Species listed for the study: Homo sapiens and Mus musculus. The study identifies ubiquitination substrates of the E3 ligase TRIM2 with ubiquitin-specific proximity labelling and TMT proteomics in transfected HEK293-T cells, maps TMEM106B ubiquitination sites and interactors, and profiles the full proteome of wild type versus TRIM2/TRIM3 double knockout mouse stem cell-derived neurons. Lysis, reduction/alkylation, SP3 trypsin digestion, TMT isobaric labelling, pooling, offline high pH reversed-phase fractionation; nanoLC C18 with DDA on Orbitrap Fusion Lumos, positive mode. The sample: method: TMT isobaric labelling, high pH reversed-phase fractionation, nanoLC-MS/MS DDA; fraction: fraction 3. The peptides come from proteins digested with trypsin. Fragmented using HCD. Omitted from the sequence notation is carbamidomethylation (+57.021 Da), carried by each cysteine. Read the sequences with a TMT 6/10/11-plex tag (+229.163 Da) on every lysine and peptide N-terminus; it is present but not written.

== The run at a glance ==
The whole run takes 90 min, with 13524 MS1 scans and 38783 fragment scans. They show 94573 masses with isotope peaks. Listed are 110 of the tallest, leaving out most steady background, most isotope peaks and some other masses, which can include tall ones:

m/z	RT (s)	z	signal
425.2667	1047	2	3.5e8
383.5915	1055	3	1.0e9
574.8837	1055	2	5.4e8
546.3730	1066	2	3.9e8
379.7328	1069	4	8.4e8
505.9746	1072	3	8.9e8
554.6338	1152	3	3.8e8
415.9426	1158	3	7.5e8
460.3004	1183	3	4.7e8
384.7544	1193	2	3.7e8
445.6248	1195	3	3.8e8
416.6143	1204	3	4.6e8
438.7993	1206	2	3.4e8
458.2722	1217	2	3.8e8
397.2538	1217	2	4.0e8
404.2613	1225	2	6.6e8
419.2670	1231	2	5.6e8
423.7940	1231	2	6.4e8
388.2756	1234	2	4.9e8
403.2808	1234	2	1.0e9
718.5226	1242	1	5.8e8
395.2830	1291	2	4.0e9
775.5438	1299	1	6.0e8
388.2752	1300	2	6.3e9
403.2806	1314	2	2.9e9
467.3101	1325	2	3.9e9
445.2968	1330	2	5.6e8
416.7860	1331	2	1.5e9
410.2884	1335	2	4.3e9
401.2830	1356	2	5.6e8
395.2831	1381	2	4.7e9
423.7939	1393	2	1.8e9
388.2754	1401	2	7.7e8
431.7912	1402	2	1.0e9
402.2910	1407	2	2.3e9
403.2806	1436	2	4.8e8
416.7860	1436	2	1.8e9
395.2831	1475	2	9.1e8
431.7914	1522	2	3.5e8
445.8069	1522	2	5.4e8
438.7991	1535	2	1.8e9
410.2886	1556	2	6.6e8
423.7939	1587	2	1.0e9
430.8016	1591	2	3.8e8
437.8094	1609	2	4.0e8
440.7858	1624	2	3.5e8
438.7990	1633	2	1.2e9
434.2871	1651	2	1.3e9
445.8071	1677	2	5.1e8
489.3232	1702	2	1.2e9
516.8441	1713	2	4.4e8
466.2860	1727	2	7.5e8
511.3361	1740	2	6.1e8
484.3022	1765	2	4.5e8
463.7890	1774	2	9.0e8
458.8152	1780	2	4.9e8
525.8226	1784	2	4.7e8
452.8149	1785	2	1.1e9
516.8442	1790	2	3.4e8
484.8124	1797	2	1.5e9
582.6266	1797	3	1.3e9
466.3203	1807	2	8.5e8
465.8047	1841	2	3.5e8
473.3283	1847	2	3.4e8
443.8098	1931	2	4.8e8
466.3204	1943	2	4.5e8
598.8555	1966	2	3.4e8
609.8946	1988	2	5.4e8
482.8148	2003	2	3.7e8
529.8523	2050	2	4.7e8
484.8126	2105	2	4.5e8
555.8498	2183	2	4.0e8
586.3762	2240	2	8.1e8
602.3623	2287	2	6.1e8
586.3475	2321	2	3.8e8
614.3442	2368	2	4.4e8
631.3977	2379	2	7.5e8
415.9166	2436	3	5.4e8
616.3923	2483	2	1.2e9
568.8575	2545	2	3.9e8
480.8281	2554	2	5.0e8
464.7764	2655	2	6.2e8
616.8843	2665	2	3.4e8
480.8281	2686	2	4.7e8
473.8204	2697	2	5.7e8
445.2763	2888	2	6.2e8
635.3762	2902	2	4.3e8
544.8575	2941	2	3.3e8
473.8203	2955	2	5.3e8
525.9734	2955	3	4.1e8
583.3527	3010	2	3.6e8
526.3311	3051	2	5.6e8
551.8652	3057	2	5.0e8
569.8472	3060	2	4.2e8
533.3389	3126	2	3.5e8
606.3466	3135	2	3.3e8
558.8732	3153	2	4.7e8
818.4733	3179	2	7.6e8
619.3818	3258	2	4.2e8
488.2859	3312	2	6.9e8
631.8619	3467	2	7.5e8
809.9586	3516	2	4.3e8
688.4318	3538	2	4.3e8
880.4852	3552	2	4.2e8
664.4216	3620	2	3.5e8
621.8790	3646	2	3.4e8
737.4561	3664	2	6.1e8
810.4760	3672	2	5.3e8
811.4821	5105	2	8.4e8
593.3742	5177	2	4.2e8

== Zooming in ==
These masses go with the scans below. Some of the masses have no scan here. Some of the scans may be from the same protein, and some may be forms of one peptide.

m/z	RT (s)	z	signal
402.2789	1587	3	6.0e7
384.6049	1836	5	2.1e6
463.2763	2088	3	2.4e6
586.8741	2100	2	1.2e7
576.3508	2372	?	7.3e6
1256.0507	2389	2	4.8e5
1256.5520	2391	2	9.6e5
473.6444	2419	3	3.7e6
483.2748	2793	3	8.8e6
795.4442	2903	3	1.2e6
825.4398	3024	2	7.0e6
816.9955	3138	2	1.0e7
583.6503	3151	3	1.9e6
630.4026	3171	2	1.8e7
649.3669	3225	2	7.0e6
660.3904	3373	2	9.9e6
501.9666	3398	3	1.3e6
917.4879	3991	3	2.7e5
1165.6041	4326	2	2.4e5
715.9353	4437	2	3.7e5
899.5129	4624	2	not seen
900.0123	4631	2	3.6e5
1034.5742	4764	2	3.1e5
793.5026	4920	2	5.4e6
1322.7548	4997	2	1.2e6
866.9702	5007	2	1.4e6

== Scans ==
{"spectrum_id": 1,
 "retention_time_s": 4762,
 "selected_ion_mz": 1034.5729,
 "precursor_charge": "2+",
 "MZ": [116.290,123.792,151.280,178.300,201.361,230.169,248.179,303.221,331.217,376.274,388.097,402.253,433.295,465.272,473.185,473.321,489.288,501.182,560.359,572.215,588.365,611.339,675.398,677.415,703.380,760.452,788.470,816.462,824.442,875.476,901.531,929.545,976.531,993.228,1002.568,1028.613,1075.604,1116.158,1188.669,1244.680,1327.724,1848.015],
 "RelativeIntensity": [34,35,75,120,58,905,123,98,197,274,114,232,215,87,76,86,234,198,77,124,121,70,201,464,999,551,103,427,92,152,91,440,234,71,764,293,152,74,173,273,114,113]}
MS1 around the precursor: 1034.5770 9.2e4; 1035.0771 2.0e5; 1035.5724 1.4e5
Sequence: TASVDIIVTDM[Oxidation]PFGK
Certainty: very high
Not ruled out: none
Source protein: tRNA (guanine(6)-N(2))-methyltransferase THUMP3 (Thumpd3, P97770)
Peak labels: {"cleaved tag": 230.169, "a1": 303.221, "b1": 331.217, "y1": 376.274, "b2": 402.253, "y2": 433.295, "b3": 489.288, "y4": 677.415, "b5": 703.380, "y5-CH4SO": 760.452, "a6": 788.470, "b6": 816.462, "y5": 824.442, "y6-CH4SO": 875.476, "b7": 929.545, "y7-CH4SO": 976.531, "prec-CH4SO++": 1002.568, "b8": 1028.613, "y9-CH4SO": 1188.669, "b10": 1244.680, "b11-CH4SO": 1327.724}

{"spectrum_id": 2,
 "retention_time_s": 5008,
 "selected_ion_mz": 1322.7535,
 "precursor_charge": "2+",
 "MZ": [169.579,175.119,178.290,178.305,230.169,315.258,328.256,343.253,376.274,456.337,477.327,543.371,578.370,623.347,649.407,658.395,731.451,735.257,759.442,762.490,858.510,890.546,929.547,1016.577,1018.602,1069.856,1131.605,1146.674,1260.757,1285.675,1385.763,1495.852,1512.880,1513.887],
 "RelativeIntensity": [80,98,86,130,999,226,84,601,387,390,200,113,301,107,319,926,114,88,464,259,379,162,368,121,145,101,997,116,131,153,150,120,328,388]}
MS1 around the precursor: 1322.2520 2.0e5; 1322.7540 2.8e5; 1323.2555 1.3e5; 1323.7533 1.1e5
Sequence: LLSDTVASDPGVLQQQLATTK at M+1
Certainty: high
Not ruled out: none
Source protein: Microtubule-actin cross-linking factor 1, isoforms 1/2/3/4 (Macf1, Q9QXZ0)
Peak labels: {"cleaved tag": 230.169, "a1": 315.258, "b1": 343.253, "y1": 376.274, "b2": 456.337, "b3": 543.371, "y3": 578.370, "int. PGVLQQ": 623.347, "y4": 649.407, "b4": 658.395, "a5": 731.451, "b5": 759.442, "y5": 762.490, "b6": 858.510, "y6": 890.546, "b7": 929.547, "b8": 1016.577, "y7": 1018.602, "b9": 1131.605, "y8": 1146.674, "b11": 1285.675, "y12-NH3": 1495.852, "y12": 1512.880, "y12 iso1": 1513.887}

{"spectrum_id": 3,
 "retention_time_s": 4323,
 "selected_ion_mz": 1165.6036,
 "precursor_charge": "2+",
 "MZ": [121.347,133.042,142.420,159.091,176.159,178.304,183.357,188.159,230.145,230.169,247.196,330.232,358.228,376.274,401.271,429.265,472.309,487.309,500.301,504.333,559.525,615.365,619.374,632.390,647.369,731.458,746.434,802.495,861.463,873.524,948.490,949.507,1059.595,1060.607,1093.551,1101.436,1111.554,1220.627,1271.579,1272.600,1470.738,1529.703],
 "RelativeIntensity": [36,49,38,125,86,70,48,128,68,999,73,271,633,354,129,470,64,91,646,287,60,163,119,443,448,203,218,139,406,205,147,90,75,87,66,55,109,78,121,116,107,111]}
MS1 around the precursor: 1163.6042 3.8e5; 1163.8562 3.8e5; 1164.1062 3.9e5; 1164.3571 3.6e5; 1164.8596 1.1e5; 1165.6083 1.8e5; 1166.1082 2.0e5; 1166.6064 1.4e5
Sequence: QAAFVDSYCWAAVQQK
Certainty: very high
Not ruled out: none
Source protein: Pannexin-1 (Panx1, Q9JIP4)
Peak labels: {"Imm-C(cam)": 133.042, "Imm-W": 159.091, "cleaved tag": 230.169, "a1": 330.232, "b1": 358.228, "y1": 376.274, "a2": 401.271, "b2": 429.265, "a3": 472.309, "y2-NH3": 487.309, "b3": 500.301, "y2": 504.333, "y3-NH3": 615.365, "a4": 619.374, "y3": 632.390, "b4": 647.369, "y4": 731.458, "b5": 746.434, "y5": 802.495, "b6": 861.463, "y6": 873.524, "b7": 948.490, "b8-H2O": 1093.551, "b8": 1111.554, "b9": 1271.579}

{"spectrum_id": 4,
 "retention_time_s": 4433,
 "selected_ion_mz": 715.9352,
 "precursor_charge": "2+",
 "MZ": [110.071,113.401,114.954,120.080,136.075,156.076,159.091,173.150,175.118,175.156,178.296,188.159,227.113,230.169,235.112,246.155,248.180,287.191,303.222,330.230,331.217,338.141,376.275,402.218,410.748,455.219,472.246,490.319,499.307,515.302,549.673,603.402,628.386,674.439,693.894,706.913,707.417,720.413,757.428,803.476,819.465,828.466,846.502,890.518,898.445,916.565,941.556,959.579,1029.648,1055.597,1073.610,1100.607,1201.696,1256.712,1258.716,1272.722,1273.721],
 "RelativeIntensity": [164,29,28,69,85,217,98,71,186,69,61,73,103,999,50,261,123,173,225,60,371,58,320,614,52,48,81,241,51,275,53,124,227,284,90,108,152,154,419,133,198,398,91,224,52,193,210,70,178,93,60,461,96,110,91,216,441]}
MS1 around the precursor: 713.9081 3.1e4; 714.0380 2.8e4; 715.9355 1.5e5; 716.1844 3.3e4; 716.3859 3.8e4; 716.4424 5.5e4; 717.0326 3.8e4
Sequence: GDILEALNK
Certainty: very high
Not ruled out: none
Source protein: Mitotic deacetylase associated SANT domain protein (Mideas, E9Q2I4)
Peak labels: {"cleaved tag": 230.169, "b1": 287.191, "y1": 376.275, "b2": 402.218, "y2": 490.319, "b3": 515.302, "y3": 603.402, "b4": 628.386, "y4": 674.439, "prec-NH3++": 707.417, "b5": 757.428, "y5": 803.476, "b6": 828.466, "y6": 916.565, "b7": 941.556, "y7": 1029.648, "b8": 1055.597}

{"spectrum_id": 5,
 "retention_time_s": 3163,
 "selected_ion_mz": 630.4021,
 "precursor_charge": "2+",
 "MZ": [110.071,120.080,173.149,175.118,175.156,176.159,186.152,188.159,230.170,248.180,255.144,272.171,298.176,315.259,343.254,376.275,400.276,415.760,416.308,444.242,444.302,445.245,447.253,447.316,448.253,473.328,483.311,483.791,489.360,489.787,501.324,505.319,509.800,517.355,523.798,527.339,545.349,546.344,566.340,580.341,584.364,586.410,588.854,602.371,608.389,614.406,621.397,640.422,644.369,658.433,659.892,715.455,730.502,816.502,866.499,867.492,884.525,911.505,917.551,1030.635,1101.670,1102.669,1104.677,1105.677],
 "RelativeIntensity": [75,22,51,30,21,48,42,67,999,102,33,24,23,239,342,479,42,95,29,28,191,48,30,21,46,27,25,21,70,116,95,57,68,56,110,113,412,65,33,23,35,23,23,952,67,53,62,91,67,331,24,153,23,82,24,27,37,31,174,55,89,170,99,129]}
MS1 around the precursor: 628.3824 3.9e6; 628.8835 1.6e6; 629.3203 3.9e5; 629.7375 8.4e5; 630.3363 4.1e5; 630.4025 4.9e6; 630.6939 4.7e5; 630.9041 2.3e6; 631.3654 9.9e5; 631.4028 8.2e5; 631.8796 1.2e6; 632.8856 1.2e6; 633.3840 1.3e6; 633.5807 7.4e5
Sequence: LTTLPEK
Certainty: high
Not ruled out: ITTLPEK (very low)
Source protein: 3-hydroxyacyl-CoA dehydrogenase type-2 (Hsd17b10, O08756) (or a close relative)
Peak labels (best match): {"cleaved tag": 230.170, "a1": 315.259, "b1": 343.254, "y1": 376.275, "a2": 416.308, "b2": 444.302, "y2": 505.319, "a3": 517.355, "b3-H2O": 527.339, "b3": 545.349, "y3-H2O": 584.364, "y3": 602.371, "prec-H2O++": 621.397, "b4-H2O": 640.422, "b4": 658.433, "y4": 715.455, "y5": 816.502, "b6": 884.525, "y6": 917.551}

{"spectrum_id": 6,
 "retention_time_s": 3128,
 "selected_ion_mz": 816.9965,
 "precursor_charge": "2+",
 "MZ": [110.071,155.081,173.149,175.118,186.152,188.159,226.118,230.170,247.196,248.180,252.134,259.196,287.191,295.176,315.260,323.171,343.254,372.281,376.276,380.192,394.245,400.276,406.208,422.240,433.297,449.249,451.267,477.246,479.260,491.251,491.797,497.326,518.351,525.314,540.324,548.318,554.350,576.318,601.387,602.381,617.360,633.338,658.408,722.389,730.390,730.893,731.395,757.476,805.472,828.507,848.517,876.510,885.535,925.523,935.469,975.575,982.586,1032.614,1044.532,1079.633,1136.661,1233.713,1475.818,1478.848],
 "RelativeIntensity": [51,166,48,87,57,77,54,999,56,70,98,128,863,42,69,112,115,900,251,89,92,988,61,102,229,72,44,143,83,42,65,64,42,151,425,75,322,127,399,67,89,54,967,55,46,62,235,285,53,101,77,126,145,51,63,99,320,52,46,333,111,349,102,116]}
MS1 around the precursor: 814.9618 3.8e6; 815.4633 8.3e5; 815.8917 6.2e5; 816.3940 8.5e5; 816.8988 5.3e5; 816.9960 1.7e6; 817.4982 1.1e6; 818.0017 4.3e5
Sequence: GLPGPPGAVGPAGK
Certainty: very high
Not ruled out: none
Source protein: Collagen alpha-1(I) chain (Col1a1, P11087)
Peak labels: {"int. PG": 155.081, "int. PGA": 226.118, "cleaved tag": 230.170, "int. PGP": 252.134, "a1": 259.196, "b1": 287.191, "int. PPGA": 323.171, "a2": 372.281, "y1": 376.276, "b2": 400.276, "int. PGPPG": 406.208, "int. PPGAV": 422.240, "y2": 433.297, "int. PGPPGA": 477.246, "int. PPGAVG": 479.260, "y9++": 491.797, "b3": 497.326, "y10++": 540.324, "b4": 554.350, "y4": 601.387, "y12++": 617.360, "y5": 658.408, "y6": 757.476, "b7": 805.472, "y7": 828.507, "a8": 848.517, "b8": 876.510, "y8": 885.535, "b9": 975.575, "y9": 982.586, "y10": 1079.633, "y11": 1136.661, "y12": 1233.713}

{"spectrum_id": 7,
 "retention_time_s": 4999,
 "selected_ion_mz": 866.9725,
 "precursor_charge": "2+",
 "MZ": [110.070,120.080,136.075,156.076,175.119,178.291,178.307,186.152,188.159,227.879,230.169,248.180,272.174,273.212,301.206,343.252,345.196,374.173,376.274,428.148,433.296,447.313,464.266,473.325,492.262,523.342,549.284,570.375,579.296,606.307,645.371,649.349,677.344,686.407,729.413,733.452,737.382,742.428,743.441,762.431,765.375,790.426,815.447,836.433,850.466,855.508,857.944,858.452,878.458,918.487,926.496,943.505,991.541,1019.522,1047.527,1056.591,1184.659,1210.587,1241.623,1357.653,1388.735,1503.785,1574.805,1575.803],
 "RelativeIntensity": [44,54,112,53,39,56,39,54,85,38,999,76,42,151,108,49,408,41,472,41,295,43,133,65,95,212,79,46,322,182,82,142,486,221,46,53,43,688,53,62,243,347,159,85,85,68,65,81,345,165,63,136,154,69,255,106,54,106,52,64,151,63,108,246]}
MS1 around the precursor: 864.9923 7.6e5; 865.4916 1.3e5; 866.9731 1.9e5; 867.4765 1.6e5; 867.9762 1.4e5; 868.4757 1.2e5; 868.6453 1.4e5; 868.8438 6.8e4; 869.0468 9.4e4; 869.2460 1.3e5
Sequence: DFGGAIQEYFK
Certainty: very high
Not ruled out: none
Source protein: tRNA (guanine(6)-N(2))-methyltransferase THUMP3 (Thumpd3, P97770)
Peak labels: {"Imm-F": 120.080, "Imm-Y": 136.075, "cleaved tag": 230.169, "b1": 345.196, "y1": 376.274, "a2": 464.266, "b2": 492.262, "y2": 523.342, "b3": 549.284, "b4": 606.307, "a5": 649.349, "b5": 677.344, "y3": 686.407, "a6": 762.431, "b6": 790.426, "y4": 815.447, "prec-NH3++": 858.452, "b7": 918.487, "y5": 943.505, "b8": 1047.527, "y6": 1056.591, "b9": 1210.587, "b10": 1357.653, "y10": 1388.735}
Probable second peptide in the scan: AYDWLIPPDGK [z=2] - y2 433.296, b3 579.296, y4 645.371, y5 742.428, b4 765.375, y6 855.508, b5 878.458, b6 991.541

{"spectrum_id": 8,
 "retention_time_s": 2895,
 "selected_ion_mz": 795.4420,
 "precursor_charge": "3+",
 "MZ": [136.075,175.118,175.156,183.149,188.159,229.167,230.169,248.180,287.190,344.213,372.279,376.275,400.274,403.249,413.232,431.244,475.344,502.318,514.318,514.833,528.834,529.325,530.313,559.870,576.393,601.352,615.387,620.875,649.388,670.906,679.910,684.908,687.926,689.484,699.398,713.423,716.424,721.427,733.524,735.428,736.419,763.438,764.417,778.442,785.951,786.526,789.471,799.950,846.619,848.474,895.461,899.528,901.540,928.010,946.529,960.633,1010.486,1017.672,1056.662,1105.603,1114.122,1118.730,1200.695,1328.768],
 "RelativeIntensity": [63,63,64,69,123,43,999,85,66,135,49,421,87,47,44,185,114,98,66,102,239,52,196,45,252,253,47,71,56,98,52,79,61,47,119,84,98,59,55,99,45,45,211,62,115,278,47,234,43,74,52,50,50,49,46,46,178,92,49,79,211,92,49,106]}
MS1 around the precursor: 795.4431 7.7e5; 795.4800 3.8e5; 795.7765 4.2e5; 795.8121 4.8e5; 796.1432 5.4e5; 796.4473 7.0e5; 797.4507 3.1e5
Sequence: NSVAYMDQQTGNLKK
Certainty: very high
Not ruled out: none
Source protein: Collagen alpha-1(I) chain (Col1a1, P11087)
Peak labels: {"Imm-Y": 136.075, "cleaved tag": 230.169, "b1": 344.213, "y1": 376.275, "a2": 403.249, "b2-H2O": 413.232, "b2": 431.244, "a3": 502.318, "b3": 530.313, "y6++": 559.870, "b4": 601.352, "y7-NH3++": 615.387, "y8++": 687.926, "y2": 733.524, "a5": 736.419, "b5": 764.417, "y3": 846.619, "b6": 895.461, "y12++": 928.010, "b7": 1010.486, "y5": 1017.672, "y6": 1118.730}
Probable second peptide in the scan: GLNGQKPSGATEPITVK [z=3] - b2 400.274, y2 475.344, b3 514.318, y3 576.393, b5 699.398, y5 786.526, b6 1056.662, y11 1328.768

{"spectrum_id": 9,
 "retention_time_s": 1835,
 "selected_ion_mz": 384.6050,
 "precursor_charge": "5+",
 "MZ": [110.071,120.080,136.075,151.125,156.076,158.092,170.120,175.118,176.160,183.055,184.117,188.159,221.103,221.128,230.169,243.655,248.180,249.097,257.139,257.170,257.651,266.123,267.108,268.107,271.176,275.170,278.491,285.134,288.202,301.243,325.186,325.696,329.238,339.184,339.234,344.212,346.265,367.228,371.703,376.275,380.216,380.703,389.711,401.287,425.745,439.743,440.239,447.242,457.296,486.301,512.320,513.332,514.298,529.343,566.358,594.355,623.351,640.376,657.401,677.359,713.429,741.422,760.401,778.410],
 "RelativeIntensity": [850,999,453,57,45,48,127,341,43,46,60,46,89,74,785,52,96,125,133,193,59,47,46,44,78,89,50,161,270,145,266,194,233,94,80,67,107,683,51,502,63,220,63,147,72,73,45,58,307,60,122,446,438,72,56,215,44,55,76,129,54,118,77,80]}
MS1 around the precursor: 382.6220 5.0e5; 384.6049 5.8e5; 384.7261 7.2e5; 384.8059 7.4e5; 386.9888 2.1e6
Sequence: HFYTFTNEHHK
Certainty: very high
Not ruled out: none
Source protein: Exosome complex exonuclease RRP44 (Dis3, Q9CSH3)
Peak labels: {"Imm-H": 110.071, "Imm-F": 120.080, "Imm-Y": 136.075, "b1++": 184.117, "cleaved tag": 230.169, "int. EH-H2O": 249.097, "y2++": 257.170, "b2++": 257.651, "int. EH": 267.108, "y3++": 325.696, "b3++": 339.184, "a1": 339.234, "b1": 367.228, "y1": 376.275, "b4-H2O++": 380.703, "b4++": 389.711, "y5++": 447.242, "a2": 486.301, "y2": 513.332, "b2": 514.298, "b3": 677.359, "b4-H2O": 760.401, "b4": 778.410}

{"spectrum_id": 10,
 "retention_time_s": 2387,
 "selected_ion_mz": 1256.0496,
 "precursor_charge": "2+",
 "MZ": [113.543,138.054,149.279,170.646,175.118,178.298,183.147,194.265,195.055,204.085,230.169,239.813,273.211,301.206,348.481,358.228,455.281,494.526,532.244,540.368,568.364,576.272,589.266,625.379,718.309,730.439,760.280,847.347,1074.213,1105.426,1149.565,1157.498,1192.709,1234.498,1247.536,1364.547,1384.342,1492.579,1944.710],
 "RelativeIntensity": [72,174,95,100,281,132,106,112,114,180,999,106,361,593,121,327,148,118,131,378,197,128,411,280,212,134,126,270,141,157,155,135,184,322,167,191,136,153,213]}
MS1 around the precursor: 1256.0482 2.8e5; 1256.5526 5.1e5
Sequence: AGPLGGSSYEEEEEEEGGGGGER
Certainty: very high
Not ruled out: none
Source protein: Nectin-1 (Nectin1, Q9JKF6)
Peak labels: {"y1": 175.118, "cleaved tag": 230.169, "a1": 273.211, "b1": 301.206, "b2": 358.228, "b3": 455.281, "y6": 532.244, "a4": 540.368, "b4": 568.364, "y7": 589.266, "b5": 625.379, "y8": 718.309, "y9": 847.347, "y11": 1105.426, "prec-NH3++": 1247.536, "y14": 1492.579}

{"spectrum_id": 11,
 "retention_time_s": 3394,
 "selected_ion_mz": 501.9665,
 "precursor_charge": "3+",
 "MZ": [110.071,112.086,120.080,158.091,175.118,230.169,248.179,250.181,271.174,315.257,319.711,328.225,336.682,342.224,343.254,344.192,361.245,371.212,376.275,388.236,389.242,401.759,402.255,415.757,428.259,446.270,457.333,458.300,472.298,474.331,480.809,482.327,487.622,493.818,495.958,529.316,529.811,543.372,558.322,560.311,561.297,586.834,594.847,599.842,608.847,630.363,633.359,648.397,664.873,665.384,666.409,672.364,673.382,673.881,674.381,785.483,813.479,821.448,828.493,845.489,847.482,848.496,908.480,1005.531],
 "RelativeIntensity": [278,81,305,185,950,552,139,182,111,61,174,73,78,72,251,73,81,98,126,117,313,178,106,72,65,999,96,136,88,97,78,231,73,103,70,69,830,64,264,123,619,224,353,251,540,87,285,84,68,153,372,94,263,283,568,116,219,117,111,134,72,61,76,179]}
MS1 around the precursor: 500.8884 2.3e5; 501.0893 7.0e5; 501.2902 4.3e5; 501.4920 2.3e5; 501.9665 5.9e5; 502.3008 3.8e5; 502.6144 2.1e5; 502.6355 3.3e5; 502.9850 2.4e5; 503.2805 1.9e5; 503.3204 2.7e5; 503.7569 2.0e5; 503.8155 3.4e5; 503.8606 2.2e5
Sequence: LRPSFIDGTIR
Certainty: very high
Not ruled out: none
Source protein: Nectin-1 (Nectin1, Q9JKF6)
Peak labels: {"Imm-R-NH3": 112.086, "Imm-F": 120.080, "y1-NH3": 158.091, "y1": 175.118, "cleaved tag": 230.169, "b2++": 250.181, "y2-NH3": 271.174, "a1": 315.257, "b4++": 342.224, "b1": 343.254, "b5++": 415.757, "y4-H2O": 428.259, "y4": 446.270, "b6++": 472.298, "b2-NH3": 482.327, "prec-H2O+++": 495.958, "b7++": 529.811, "b8++": 558.322, "y5": 561.297, "b9-H2O++": 599.842, "b9++": 608.847, "b10++": 665.384, "b4-NH3": 666.409, "y6": 674.381, "b5-NH3": 813.479, "y7": 821.448, "y8": 908.480, "y9": 1005.531}

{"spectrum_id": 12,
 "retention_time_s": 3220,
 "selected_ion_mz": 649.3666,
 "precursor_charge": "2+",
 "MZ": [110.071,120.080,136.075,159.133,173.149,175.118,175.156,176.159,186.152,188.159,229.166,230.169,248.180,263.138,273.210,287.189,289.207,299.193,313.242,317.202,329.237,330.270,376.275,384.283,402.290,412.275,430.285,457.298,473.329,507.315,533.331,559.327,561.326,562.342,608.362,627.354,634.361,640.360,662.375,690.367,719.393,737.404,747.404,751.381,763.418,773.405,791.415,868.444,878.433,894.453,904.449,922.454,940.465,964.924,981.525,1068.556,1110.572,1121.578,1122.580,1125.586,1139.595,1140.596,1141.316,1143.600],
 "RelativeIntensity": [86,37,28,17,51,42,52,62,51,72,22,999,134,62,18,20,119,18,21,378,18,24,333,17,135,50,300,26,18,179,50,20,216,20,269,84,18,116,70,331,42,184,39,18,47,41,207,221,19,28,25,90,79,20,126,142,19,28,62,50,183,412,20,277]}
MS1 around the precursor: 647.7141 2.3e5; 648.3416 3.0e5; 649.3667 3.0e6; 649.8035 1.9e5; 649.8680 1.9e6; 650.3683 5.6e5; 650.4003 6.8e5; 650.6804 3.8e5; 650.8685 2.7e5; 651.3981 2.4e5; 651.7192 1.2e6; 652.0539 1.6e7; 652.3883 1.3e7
Sequence: SLMETMK
Certainty: very high
Not ruled out: none
Source protein: Cyclin-dependent kinase 11B (Cdk11b, P24788) (or a close relative)
Peak labels: {"cleaved tag": 230.169, "a1": 289.207, "b1": 317.202, "y1": 376.275, "a2": 402.290, "b2-H2O": 412.275, "b2": 430.285, "y2": 507.315, "a3": 533.331, "b3": 561.326, "y3": 608.362, "prec-H2O++": 640.360, "a4": 662.375, "b4": 690.367, "y4-H2O": 719.393, "y4": 737.404, "a5": 763.418, "b5-H2O": 773.405, "b5": 791.415, "y5": 868.444, "b6-H2O": 904.449, "b6": 922.454, "y6": 981.525}

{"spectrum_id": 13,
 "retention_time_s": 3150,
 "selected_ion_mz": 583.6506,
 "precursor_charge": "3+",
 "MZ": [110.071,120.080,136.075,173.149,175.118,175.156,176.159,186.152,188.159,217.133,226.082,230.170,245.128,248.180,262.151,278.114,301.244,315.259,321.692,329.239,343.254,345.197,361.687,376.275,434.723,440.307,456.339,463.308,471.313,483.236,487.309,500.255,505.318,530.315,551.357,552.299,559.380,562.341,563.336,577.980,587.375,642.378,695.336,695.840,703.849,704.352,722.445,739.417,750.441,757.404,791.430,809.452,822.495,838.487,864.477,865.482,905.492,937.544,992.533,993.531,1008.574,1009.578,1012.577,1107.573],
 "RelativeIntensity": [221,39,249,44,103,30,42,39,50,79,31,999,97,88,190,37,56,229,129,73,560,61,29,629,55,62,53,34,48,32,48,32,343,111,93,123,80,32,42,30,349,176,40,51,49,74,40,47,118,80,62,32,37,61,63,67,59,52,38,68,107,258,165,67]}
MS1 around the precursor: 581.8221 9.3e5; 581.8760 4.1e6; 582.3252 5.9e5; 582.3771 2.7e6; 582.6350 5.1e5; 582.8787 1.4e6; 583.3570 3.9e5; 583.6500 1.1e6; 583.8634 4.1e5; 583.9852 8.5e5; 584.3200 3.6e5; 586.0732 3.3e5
Sequence: LPFYNQDHEK
Certainty: very high
Not ruled out: none
Source protein: RAC-gamma serine/threonine-protein kinase (Akt3, Q9WUA6) (or a close relative)
Peak labels: {"Imm-H": 110.071, "Imm-F": 120.080, "Imm-Y": 136.075, "int. PF-CO": 217.133, "cleaved tag": 230.170, "int. PF": 245.128, "int. YN": 278.114, "a1": 315.259, "y3++": 321.692, "b1": 343.254, "y1": 376.275, "y5-NH3++": 434.723, "b2": 440.307, "y2-H2O": 487.309, "y6++": 500.255, "y2": 505.318, "a3": 559.380, "prec-NH3+++": 577.980, "b3": 587.375, "y3": 642.378, "y9-NH3++": 695.336, "y9-NH3++ iso1": 695.840, "y9++": 703.849, "y9++ iso1": 704.352, "a4": 722.445, "b4": 750.441, "y4": 757.404, "b5": 864.477, "b5 iso1": 865.482, "b6": 992.533, "b7": 1107.573}

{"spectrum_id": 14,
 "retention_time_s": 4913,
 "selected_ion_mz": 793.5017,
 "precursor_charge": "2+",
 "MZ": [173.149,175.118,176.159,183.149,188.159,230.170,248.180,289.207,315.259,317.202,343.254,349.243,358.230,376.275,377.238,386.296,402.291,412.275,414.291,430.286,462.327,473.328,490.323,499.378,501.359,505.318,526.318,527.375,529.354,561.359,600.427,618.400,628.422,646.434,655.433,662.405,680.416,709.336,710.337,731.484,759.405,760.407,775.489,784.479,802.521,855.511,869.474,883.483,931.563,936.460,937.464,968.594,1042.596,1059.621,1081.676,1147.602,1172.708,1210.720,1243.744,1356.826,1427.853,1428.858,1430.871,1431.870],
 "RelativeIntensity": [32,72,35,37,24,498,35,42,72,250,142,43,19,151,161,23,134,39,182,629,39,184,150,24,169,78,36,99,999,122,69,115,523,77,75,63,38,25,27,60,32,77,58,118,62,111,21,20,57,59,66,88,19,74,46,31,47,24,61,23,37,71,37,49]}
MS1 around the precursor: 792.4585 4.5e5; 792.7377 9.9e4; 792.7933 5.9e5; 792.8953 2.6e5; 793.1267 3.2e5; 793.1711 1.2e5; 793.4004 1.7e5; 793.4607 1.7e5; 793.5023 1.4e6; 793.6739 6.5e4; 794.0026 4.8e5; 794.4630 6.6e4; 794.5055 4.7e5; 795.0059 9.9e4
Sequence: LAIQEAILEK
Certainty: very high
Not ruled out: none
Source protein: Inner nuclear membrane protein Man1 (Lemd3, Q9WU40)
Peak labels: {"cleaved tag": 230.170, "a1": 315.259, "b1": 343.254, "y1": 376.275, "a2": 386.296, "b2": 414.291, "a3": 499.378, "y2": 505.318, "b3": 527.375, "y3": 618.400, "b4": 655.433, "y4": 731.484, "b5": 784.479, "y5": 802.521, "b6": 855.511, "y6": 931.563, "b7": 968.594, "y7-NH3": 1042.596, "y7": 1059.621, "b8": 1081.676, "y8": 1172.708, "b9": 1210.720, "y9": 1243.744}

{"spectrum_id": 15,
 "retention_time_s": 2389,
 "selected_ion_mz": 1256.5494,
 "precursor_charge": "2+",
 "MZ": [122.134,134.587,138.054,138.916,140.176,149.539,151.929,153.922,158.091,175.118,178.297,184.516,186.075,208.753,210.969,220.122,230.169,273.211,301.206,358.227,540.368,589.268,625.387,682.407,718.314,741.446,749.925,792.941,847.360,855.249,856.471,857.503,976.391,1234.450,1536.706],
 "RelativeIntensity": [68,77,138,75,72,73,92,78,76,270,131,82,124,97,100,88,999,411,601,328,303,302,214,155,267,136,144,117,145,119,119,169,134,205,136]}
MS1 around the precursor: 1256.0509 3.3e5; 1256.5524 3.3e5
Sequence: AGPLGGSSYEEEEEEEGGGGGER at M+1
Certainty: high
Not ruled out: none
Source protein: Nectin-1 (Nectin1, Q9JKF6)
Peak labels: {"y1-NH3": 158.091, "y1": 175.118, "cleaved tag": 230.169, "a1": 273.211, "b1": 301.206, "b2": 358.227, "y7": 589.268, "b5": 625.387, "b6": 682.407, "y8": 718.314, "y9": 847.360, "b8": 856.471, "y10": 976.391}

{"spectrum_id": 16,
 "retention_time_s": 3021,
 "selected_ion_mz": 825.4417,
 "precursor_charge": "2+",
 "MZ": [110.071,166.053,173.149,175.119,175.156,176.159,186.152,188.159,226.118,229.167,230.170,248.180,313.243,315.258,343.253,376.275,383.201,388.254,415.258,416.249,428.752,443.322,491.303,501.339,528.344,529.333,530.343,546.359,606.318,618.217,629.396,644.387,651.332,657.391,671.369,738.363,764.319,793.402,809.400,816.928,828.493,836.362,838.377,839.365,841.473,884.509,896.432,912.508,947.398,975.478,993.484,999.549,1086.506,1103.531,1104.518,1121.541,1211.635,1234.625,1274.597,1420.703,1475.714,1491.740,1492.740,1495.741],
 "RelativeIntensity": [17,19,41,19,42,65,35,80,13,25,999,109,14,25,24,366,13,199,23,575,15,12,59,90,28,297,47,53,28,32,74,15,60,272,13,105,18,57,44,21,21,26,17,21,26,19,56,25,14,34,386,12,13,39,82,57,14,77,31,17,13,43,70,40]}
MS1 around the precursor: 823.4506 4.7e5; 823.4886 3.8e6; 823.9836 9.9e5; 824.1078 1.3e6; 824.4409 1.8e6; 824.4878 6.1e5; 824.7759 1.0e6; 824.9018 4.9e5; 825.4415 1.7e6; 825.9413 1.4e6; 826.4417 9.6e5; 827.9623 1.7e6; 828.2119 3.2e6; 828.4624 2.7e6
Sequence: WIQPSASCDK
Certainty: very high
Not ruled out: none
Source protein: Inner nuclear membrane protein Man1 (Lemd3, Q9WU40)
Peak labels: {"int. QP": 226.118, "cleaved tag": 230.170, "y1": 376.275, "a1": 388.254, "b1": 416.249, "y2": 491.303, "a2": 501.339, "b2": 529.333, "int. PSASCD": 618.217, "a3": 629.396, "y3": 651.332, "b3": 657.391, "y4": 738.363, "y5": 809.400, "prec-NH3++": 816.928, "b5": 841.473, "y6": 896.432, "b6": 912.508, "y7-H2O": 975.478, "y7": 993.484, "b7": 999.549, "y8-H2O": 1103.531, "y8-NH3": 1104.518, "y8": 1121.541, "y9": 1234.625, "b9": 1274.597}

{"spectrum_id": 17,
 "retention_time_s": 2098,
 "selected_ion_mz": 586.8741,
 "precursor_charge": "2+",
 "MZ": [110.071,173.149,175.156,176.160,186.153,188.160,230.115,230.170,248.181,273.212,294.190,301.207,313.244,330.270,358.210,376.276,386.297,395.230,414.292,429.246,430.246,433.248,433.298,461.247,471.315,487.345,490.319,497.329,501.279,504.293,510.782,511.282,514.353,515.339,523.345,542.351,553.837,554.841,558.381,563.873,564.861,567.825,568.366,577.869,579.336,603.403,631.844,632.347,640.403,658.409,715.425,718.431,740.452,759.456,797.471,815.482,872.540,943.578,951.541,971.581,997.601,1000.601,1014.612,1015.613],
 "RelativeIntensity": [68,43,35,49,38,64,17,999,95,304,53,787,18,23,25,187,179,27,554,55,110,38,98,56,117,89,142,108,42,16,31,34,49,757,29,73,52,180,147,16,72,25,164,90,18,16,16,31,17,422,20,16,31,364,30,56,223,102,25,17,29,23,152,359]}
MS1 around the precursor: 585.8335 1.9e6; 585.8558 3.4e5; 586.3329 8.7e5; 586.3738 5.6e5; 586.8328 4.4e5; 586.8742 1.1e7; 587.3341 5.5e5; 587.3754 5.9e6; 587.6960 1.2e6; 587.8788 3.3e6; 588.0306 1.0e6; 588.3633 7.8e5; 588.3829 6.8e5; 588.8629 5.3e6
Sequence: ALTAPGGK
Certainty: very high
Not ruled out: none
Source protein: Exosome complex exonuclease RRP44 (Dis3, Q9CSH3)
Peak labels: {"cleaved tag": 230.170, "a1": 273.212, "y4++": 294.190, "b1": 301.207, "y1": 376.276, "a2": 386.297, "b2": 414.292, "y2": 433.298, "a3": 487.345, "y3": 490.319, "b3-H2O": 497.329, "b3": 515.339, "b4-H2O": 568.366, "prec-H2O++": 577.869, "y5": 658.409, "b6": 740.452, "y6": 759.456, "b7": 797.471, "y7": 872.540}

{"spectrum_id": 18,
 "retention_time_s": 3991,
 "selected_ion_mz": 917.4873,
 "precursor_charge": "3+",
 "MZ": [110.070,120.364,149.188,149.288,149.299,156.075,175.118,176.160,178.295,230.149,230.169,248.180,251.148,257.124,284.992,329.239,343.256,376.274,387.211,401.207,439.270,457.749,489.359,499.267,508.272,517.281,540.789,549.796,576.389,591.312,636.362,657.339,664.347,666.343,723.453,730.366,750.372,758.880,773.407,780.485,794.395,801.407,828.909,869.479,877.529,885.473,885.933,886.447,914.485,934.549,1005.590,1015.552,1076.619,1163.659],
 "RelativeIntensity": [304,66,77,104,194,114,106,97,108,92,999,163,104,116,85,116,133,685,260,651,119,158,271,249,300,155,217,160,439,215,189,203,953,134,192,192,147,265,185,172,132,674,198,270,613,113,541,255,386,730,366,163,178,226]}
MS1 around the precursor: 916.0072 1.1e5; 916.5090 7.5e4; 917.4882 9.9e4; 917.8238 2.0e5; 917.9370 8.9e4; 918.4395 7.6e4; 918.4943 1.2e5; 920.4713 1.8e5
Sequence: ETGFHLTTTNQGASAAGPGFSLK
Certainty: very high
Not ruled out: none
Source protein: Cyclin-dependent kinase 11B (Cdk11b, P24788) (or a close relative)
Peak labels: {"Imm-H": 110.070, "cleaved tag": 230.169, "int. HL": 251.148, "int. QGA": 257.124, "y1": 376.274, "b5++": 401.207, "y6++": 439.270, "b6++": 457.749, "y2": 489.359, "b3-H2O": 499.267, "b7++": 508.272, "b3": 517.281, "b8-H2O++": 549.796, "y3": 576.389, "b10-H2O++": 657.339, "b4": 664.347, "b10++": 666.343, "y4": 723.453, "b11++": 730.366, "b12-NH3++": 750.372, "b12++": 758.880, "a5": 773.407, "y5": 780.485, "b13++": 794.395, "b5": 801.407, "b14-H2O++": 828.909, "y6": 877.529, "b6": 914.485, "y7": 934.549, "y8": 1005.590, "b7": 1015.552, "y9": 1076.619, "y10": 1163.659}

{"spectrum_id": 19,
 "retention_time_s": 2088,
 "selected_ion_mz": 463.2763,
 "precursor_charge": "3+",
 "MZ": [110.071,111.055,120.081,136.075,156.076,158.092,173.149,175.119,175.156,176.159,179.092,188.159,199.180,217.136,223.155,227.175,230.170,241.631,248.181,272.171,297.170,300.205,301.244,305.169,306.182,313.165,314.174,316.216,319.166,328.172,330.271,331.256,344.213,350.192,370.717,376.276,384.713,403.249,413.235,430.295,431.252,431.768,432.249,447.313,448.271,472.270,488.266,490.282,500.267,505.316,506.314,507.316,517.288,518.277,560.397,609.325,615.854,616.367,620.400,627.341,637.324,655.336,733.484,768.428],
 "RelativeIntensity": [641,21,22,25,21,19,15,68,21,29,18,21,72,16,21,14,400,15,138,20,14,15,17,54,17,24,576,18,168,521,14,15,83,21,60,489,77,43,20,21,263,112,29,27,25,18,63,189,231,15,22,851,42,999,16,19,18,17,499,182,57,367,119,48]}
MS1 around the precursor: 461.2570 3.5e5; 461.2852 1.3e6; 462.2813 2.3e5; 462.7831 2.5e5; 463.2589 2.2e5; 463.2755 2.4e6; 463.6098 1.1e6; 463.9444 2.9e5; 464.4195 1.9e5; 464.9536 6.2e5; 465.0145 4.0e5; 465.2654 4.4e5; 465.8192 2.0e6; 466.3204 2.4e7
Sequence: NSSHLIMK
Certainty: very high
Not ruled out: none
Source protein: Pannexin-1 (Panx1, Q9JIP4)
Peak labels: {"Imm-H": 110.071, "int. LI-CO": 199.180, "int. LI": 227.175, "cleaved tag": 230.170, "a1": 316.216, "b4-H2O++": 319.166, "b4++": 328.172, "b1": 344.213, "y1": 376.276, "b5++": 384.713, "a2": 403.249, "b2-H2O": 413.235, "b6-H2O++": 432.249, "a3": 490.282, "b3-H2O": 500.267, "y2": 507.316, "b3": 518.277, "y3": 620.400, "a4": 627.341, "b4-H2O": 637.324, "b4": 655.336, "y4": 733.484}

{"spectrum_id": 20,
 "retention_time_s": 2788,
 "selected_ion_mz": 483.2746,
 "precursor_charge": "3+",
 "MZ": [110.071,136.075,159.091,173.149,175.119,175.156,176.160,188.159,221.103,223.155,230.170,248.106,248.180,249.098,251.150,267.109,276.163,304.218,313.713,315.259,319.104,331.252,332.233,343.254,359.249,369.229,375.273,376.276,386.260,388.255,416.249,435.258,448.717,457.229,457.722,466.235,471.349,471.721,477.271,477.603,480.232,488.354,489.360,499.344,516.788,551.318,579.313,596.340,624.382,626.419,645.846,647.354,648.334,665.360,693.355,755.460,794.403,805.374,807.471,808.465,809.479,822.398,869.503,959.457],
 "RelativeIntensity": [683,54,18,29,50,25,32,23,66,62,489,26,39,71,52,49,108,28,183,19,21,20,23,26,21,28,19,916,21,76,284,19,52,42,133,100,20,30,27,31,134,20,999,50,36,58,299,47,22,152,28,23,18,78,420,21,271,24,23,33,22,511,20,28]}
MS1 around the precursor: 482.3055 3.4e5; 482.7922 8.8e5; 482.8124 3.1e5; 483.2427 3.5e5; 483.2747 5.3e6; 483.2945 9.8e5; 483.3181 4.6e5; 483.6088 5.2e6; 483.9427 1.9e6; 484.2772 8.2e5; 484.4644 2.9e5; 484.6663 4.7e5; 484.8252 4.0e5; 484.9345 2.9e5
Sequence: WYNEHLK
Certainty: very high
Not ruled out: none
Source protein: Exosome complex exonuclease RRP44 (Dis3, Q9CSH3)
Peak labels: {"Imm-H": 110.071, "Imm-Y": 136.075, "Imm-W": 159.091, "int. HL-CO": 223.155, "cleaved tag": 230.170, "int. EH-H2O": 249.098, "int. HL": 251.150, "int. EH": 267.109, "y3++": 313.713, "y1-NH3": 359.249, "y4-H2O++": 369.229, "y1": 376.276, "a1": 388.255, "b1": 416.249, "y5++": 435.258, "y2-H2O": 471.349, "b5-NH3++": 471.721, "prec-H2O+++": 477.271, "prec-NH3+++": 477.603, "b5++": 480.232, "y2": 489.360, "y6++": 516.788, "a2": 551.318, "b2": 579.313, "y3": 626.419, "a3": 665.360, "b3": 693.355, "y4": 755.460, "a4": 794.403, "b4-NH3": 805.374, "b4": 822.398, "y5": 869.503, "b5": 959.457}

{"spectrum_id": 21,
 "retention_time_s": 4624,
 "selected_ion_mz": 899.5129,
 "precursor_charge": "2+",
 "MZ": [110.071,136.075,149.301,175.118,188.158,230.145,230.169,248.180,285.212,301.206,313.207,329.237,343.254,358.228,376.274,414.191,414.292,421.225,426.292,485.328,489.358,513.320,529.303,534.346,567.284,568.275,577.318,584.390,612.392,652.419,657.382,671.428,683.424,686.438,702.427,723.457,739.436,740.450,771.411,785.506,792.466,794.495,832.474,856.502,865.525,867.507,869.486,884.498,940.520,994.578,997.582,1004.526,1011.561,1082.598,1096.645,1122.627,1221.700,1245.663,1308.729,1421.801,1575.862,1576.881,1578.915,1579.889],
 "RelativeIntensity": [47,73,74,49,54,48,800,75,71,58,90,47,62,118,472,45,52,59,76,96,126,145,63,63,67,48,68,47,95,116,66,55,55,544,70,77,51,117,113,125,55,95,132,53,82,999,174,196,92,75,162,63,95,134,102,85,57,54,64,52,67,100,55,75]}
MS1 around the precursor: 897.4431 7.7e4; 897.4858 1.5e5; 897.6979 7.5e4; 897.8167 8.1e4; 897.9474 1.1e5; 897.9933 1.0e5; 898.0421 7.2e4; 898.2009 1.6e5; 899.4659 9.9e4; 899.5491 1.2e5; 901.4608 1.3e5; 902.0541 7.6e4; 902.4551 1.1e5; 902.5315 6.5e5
Sequence: M[Oxidation]LSVQEAAAYLK
Certainty: very high
Not ruled out: none
Source protein: Inner nuclear membrane protein Man1 (Lemd3, Q9WU40)
Peak labels: {"Imm-Y": 136.075, "cleaved tag": 230.169, "y1": 376.274, "b2-CH4SO": 426.292, "y2": 489.358, "b3-CH4SO": 513.320, "b3": 577.318, "b4-CH4SO": 612.392, "y3": 652.419, "y4": 723.457, "b5-CH4SO": 740.450, "y5": 794.495, "y6": 865.525, "prec-CH4SO++": 867.507, "b6-CH4SO": 869.486, "b7-CH4SO": 940.520, "y7": 994.578, "b7": 1004.526, "b8-CH4SO": 1011.561, "b9-CH4SO": 1082.598, "y8": 1122.627, "y9": 1221.700, "b10-CH4SO": 1245.663, "y10": 1308.729, "y11": 1421.801}

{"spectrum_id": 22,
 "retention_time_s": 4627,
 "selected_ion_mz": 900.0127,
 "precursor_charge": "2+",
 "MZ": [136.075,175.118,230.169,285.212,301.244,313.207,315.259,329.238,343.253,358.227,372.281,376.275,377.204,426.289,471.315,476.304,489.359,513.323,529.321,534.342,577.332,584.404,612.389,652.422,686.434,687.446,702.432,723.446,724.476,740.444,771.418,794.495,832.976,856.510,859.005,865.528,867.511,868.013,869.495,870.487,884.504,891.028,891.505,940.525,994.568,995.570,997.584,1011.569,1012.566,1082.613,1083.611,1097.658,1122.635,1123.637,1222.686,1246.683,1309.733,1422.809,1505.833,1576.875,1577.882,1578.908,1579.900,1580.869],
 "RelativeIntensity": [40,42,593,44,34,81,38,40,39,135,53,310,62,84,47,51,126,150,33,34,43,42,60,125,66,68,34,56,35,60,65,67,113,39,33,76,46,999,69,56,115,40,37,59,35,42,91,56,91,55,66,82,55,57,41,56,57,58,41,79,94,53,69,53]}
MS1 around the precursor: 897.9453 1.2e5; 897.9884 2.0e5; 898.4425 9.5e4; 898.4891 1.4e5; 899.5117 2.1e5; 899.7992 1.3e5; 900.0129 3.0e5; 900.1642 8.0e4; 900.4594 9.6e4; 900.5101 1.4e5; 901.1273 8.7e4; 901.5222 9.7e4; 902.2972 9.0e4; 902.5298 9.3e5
Sequence: M[Oxidation]LSVQEAAAYLK at M+1
Certainty: high
Not ruled out: M[Oxidation]LSVQ[Deamidated]EAAAYLK (very low)
Source protein: Inner nuclear membrane protein Man1 (Lemd3, Q9WU40)
Peak labels (best match): {"Imm-Y": 136.075, "cleaved tag": 230.169, "y1": 376.275, "b1": 377.204, "b2-CH4SO": 426.289, "y2": 489.359, "b3-CH4SO": 513.323, "b4-CH4SO": 612.389, "y3": 652.422, "b5-CH4SO": 740.444, "y5": 794.495, "y6": 865.528, "prec-CH4SO++": 867.511, "prec-CH4SO++ iso1": 868.013, "b6-CH4SO": 869.495, "b7-CH4SO": 940.525, "y7": 994.568, "y7 iso1": 995.570, "b8-CH4SO": 1011.569, "b8-CH4SO iso1": 1012.566, "y8": 1122.635, "y8 iso1": 1123.637}

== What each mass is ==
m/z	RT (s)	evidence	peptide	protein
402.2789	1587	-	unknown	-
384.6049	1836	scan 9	HFYTFTNEHHK	Dis3
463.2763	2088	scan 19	NSSHLIMK	Panx1
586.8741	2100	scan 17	ALTAPGGK	Dis3
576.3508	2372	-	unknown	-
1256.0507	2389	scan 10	AGPLGGSSYEEEEEEEGGGGGER	Nectin1
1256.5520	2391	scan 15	AGPLGGSSYEEEEEEEGGGGGER at M+1	Nectin1
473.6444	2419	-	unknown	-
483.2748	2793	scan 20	WYNEHLK	Dis3
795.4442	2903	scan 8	NSVAYMDQQTGNLKK	Col1a1
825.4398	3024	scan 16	WIQPSASCDK	Lemd3
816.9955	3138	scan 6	GLPGPPGAVGPAGK	Col1a1
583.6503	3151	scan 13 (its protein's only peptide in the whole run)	LPFYNQDHEK	Akt3 (or a close relative) (rests on one peptide)
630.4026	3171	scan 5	LTTLPEK	Hsd17b10 (or a close relative)
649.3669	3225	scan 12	SLMETMK	Cdk11b (or a close relative)
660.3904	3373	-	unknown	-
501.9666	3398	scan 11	LRPSFIDGTIR	Nectin1
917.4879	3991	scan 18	ETGFHLTTTNQGASAAGPGFSLK	Cdk11b (or a close relative)
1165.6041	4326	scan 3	QAAFVDSYCWAAVQQK	Panx1
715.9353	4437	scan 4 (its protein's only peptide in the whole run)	GDILEALNK	Mideas (rests on one peptide)
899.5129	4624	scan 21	M[Oxidation]LSVQEAAAYLK	Lemd3
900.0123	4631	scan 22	M[Oxidation]LSVQEAAAYLK at M+1	Lemd3
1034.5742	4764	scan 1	TASVDIIVTDM[Oxidation]PFGK	Thumpd3
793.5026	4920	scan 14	LAIQEAILEK	Lemd3
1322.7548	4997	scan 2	LLSDTVASDPGVLQQQLATTK at M+1	Macf1
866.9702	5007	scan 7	DFGGAIQEYFK	Thumpd3

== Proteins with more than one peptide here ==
- Scans 1 and 7: 2 peptides of tRNA (guanine(6)-N(2))-methyltransferase THUMP3 (Thumpd3, P97770). These scans cover residues 250-260 and 399-413 of its 505 residues.
- Scans 3 and 19: 2 peptides of Pannexin-1 (Panx1, Q9JIP4). These scans cover residues 76-91 and 204-211 of its 426 residues.
- Scans 6 and 8: 2 peptides of Collagen alpha-1(I) chain (Col1a1, P11087). These scans cover residues 588-601 and 1361-1375 of its 1453 residues.
- Scans 9, 17 and 20: 3 peptides of Exosome complex exonuclease RRP44 (Dis3, Q9CSH3). These scans cover residues 119-129, 155-161 and 945-952 of its 958 residues.
- Scans 10, 11 and 15: 2 peptides of Nectin-1 (Nectin1, Q9JKF6). These scans cover residues 100-110 and 427-449 of its 515 residues.
- Scans 12 and 18: 2 peptides of Cyclin-dependent kinase 11B (Cdk11b, P24788). These scans cover residues 514-520 and 761-783 of its 784 residues. Each could also come from a close relative.
- Scans 14, 16, 21 and 22: 3 peptides of Inner nuclear membrane protein Man1 (Lemd3, Q9WU40). These scans cover residues 564-575, 757-766 and 814-823 of its 921 residues.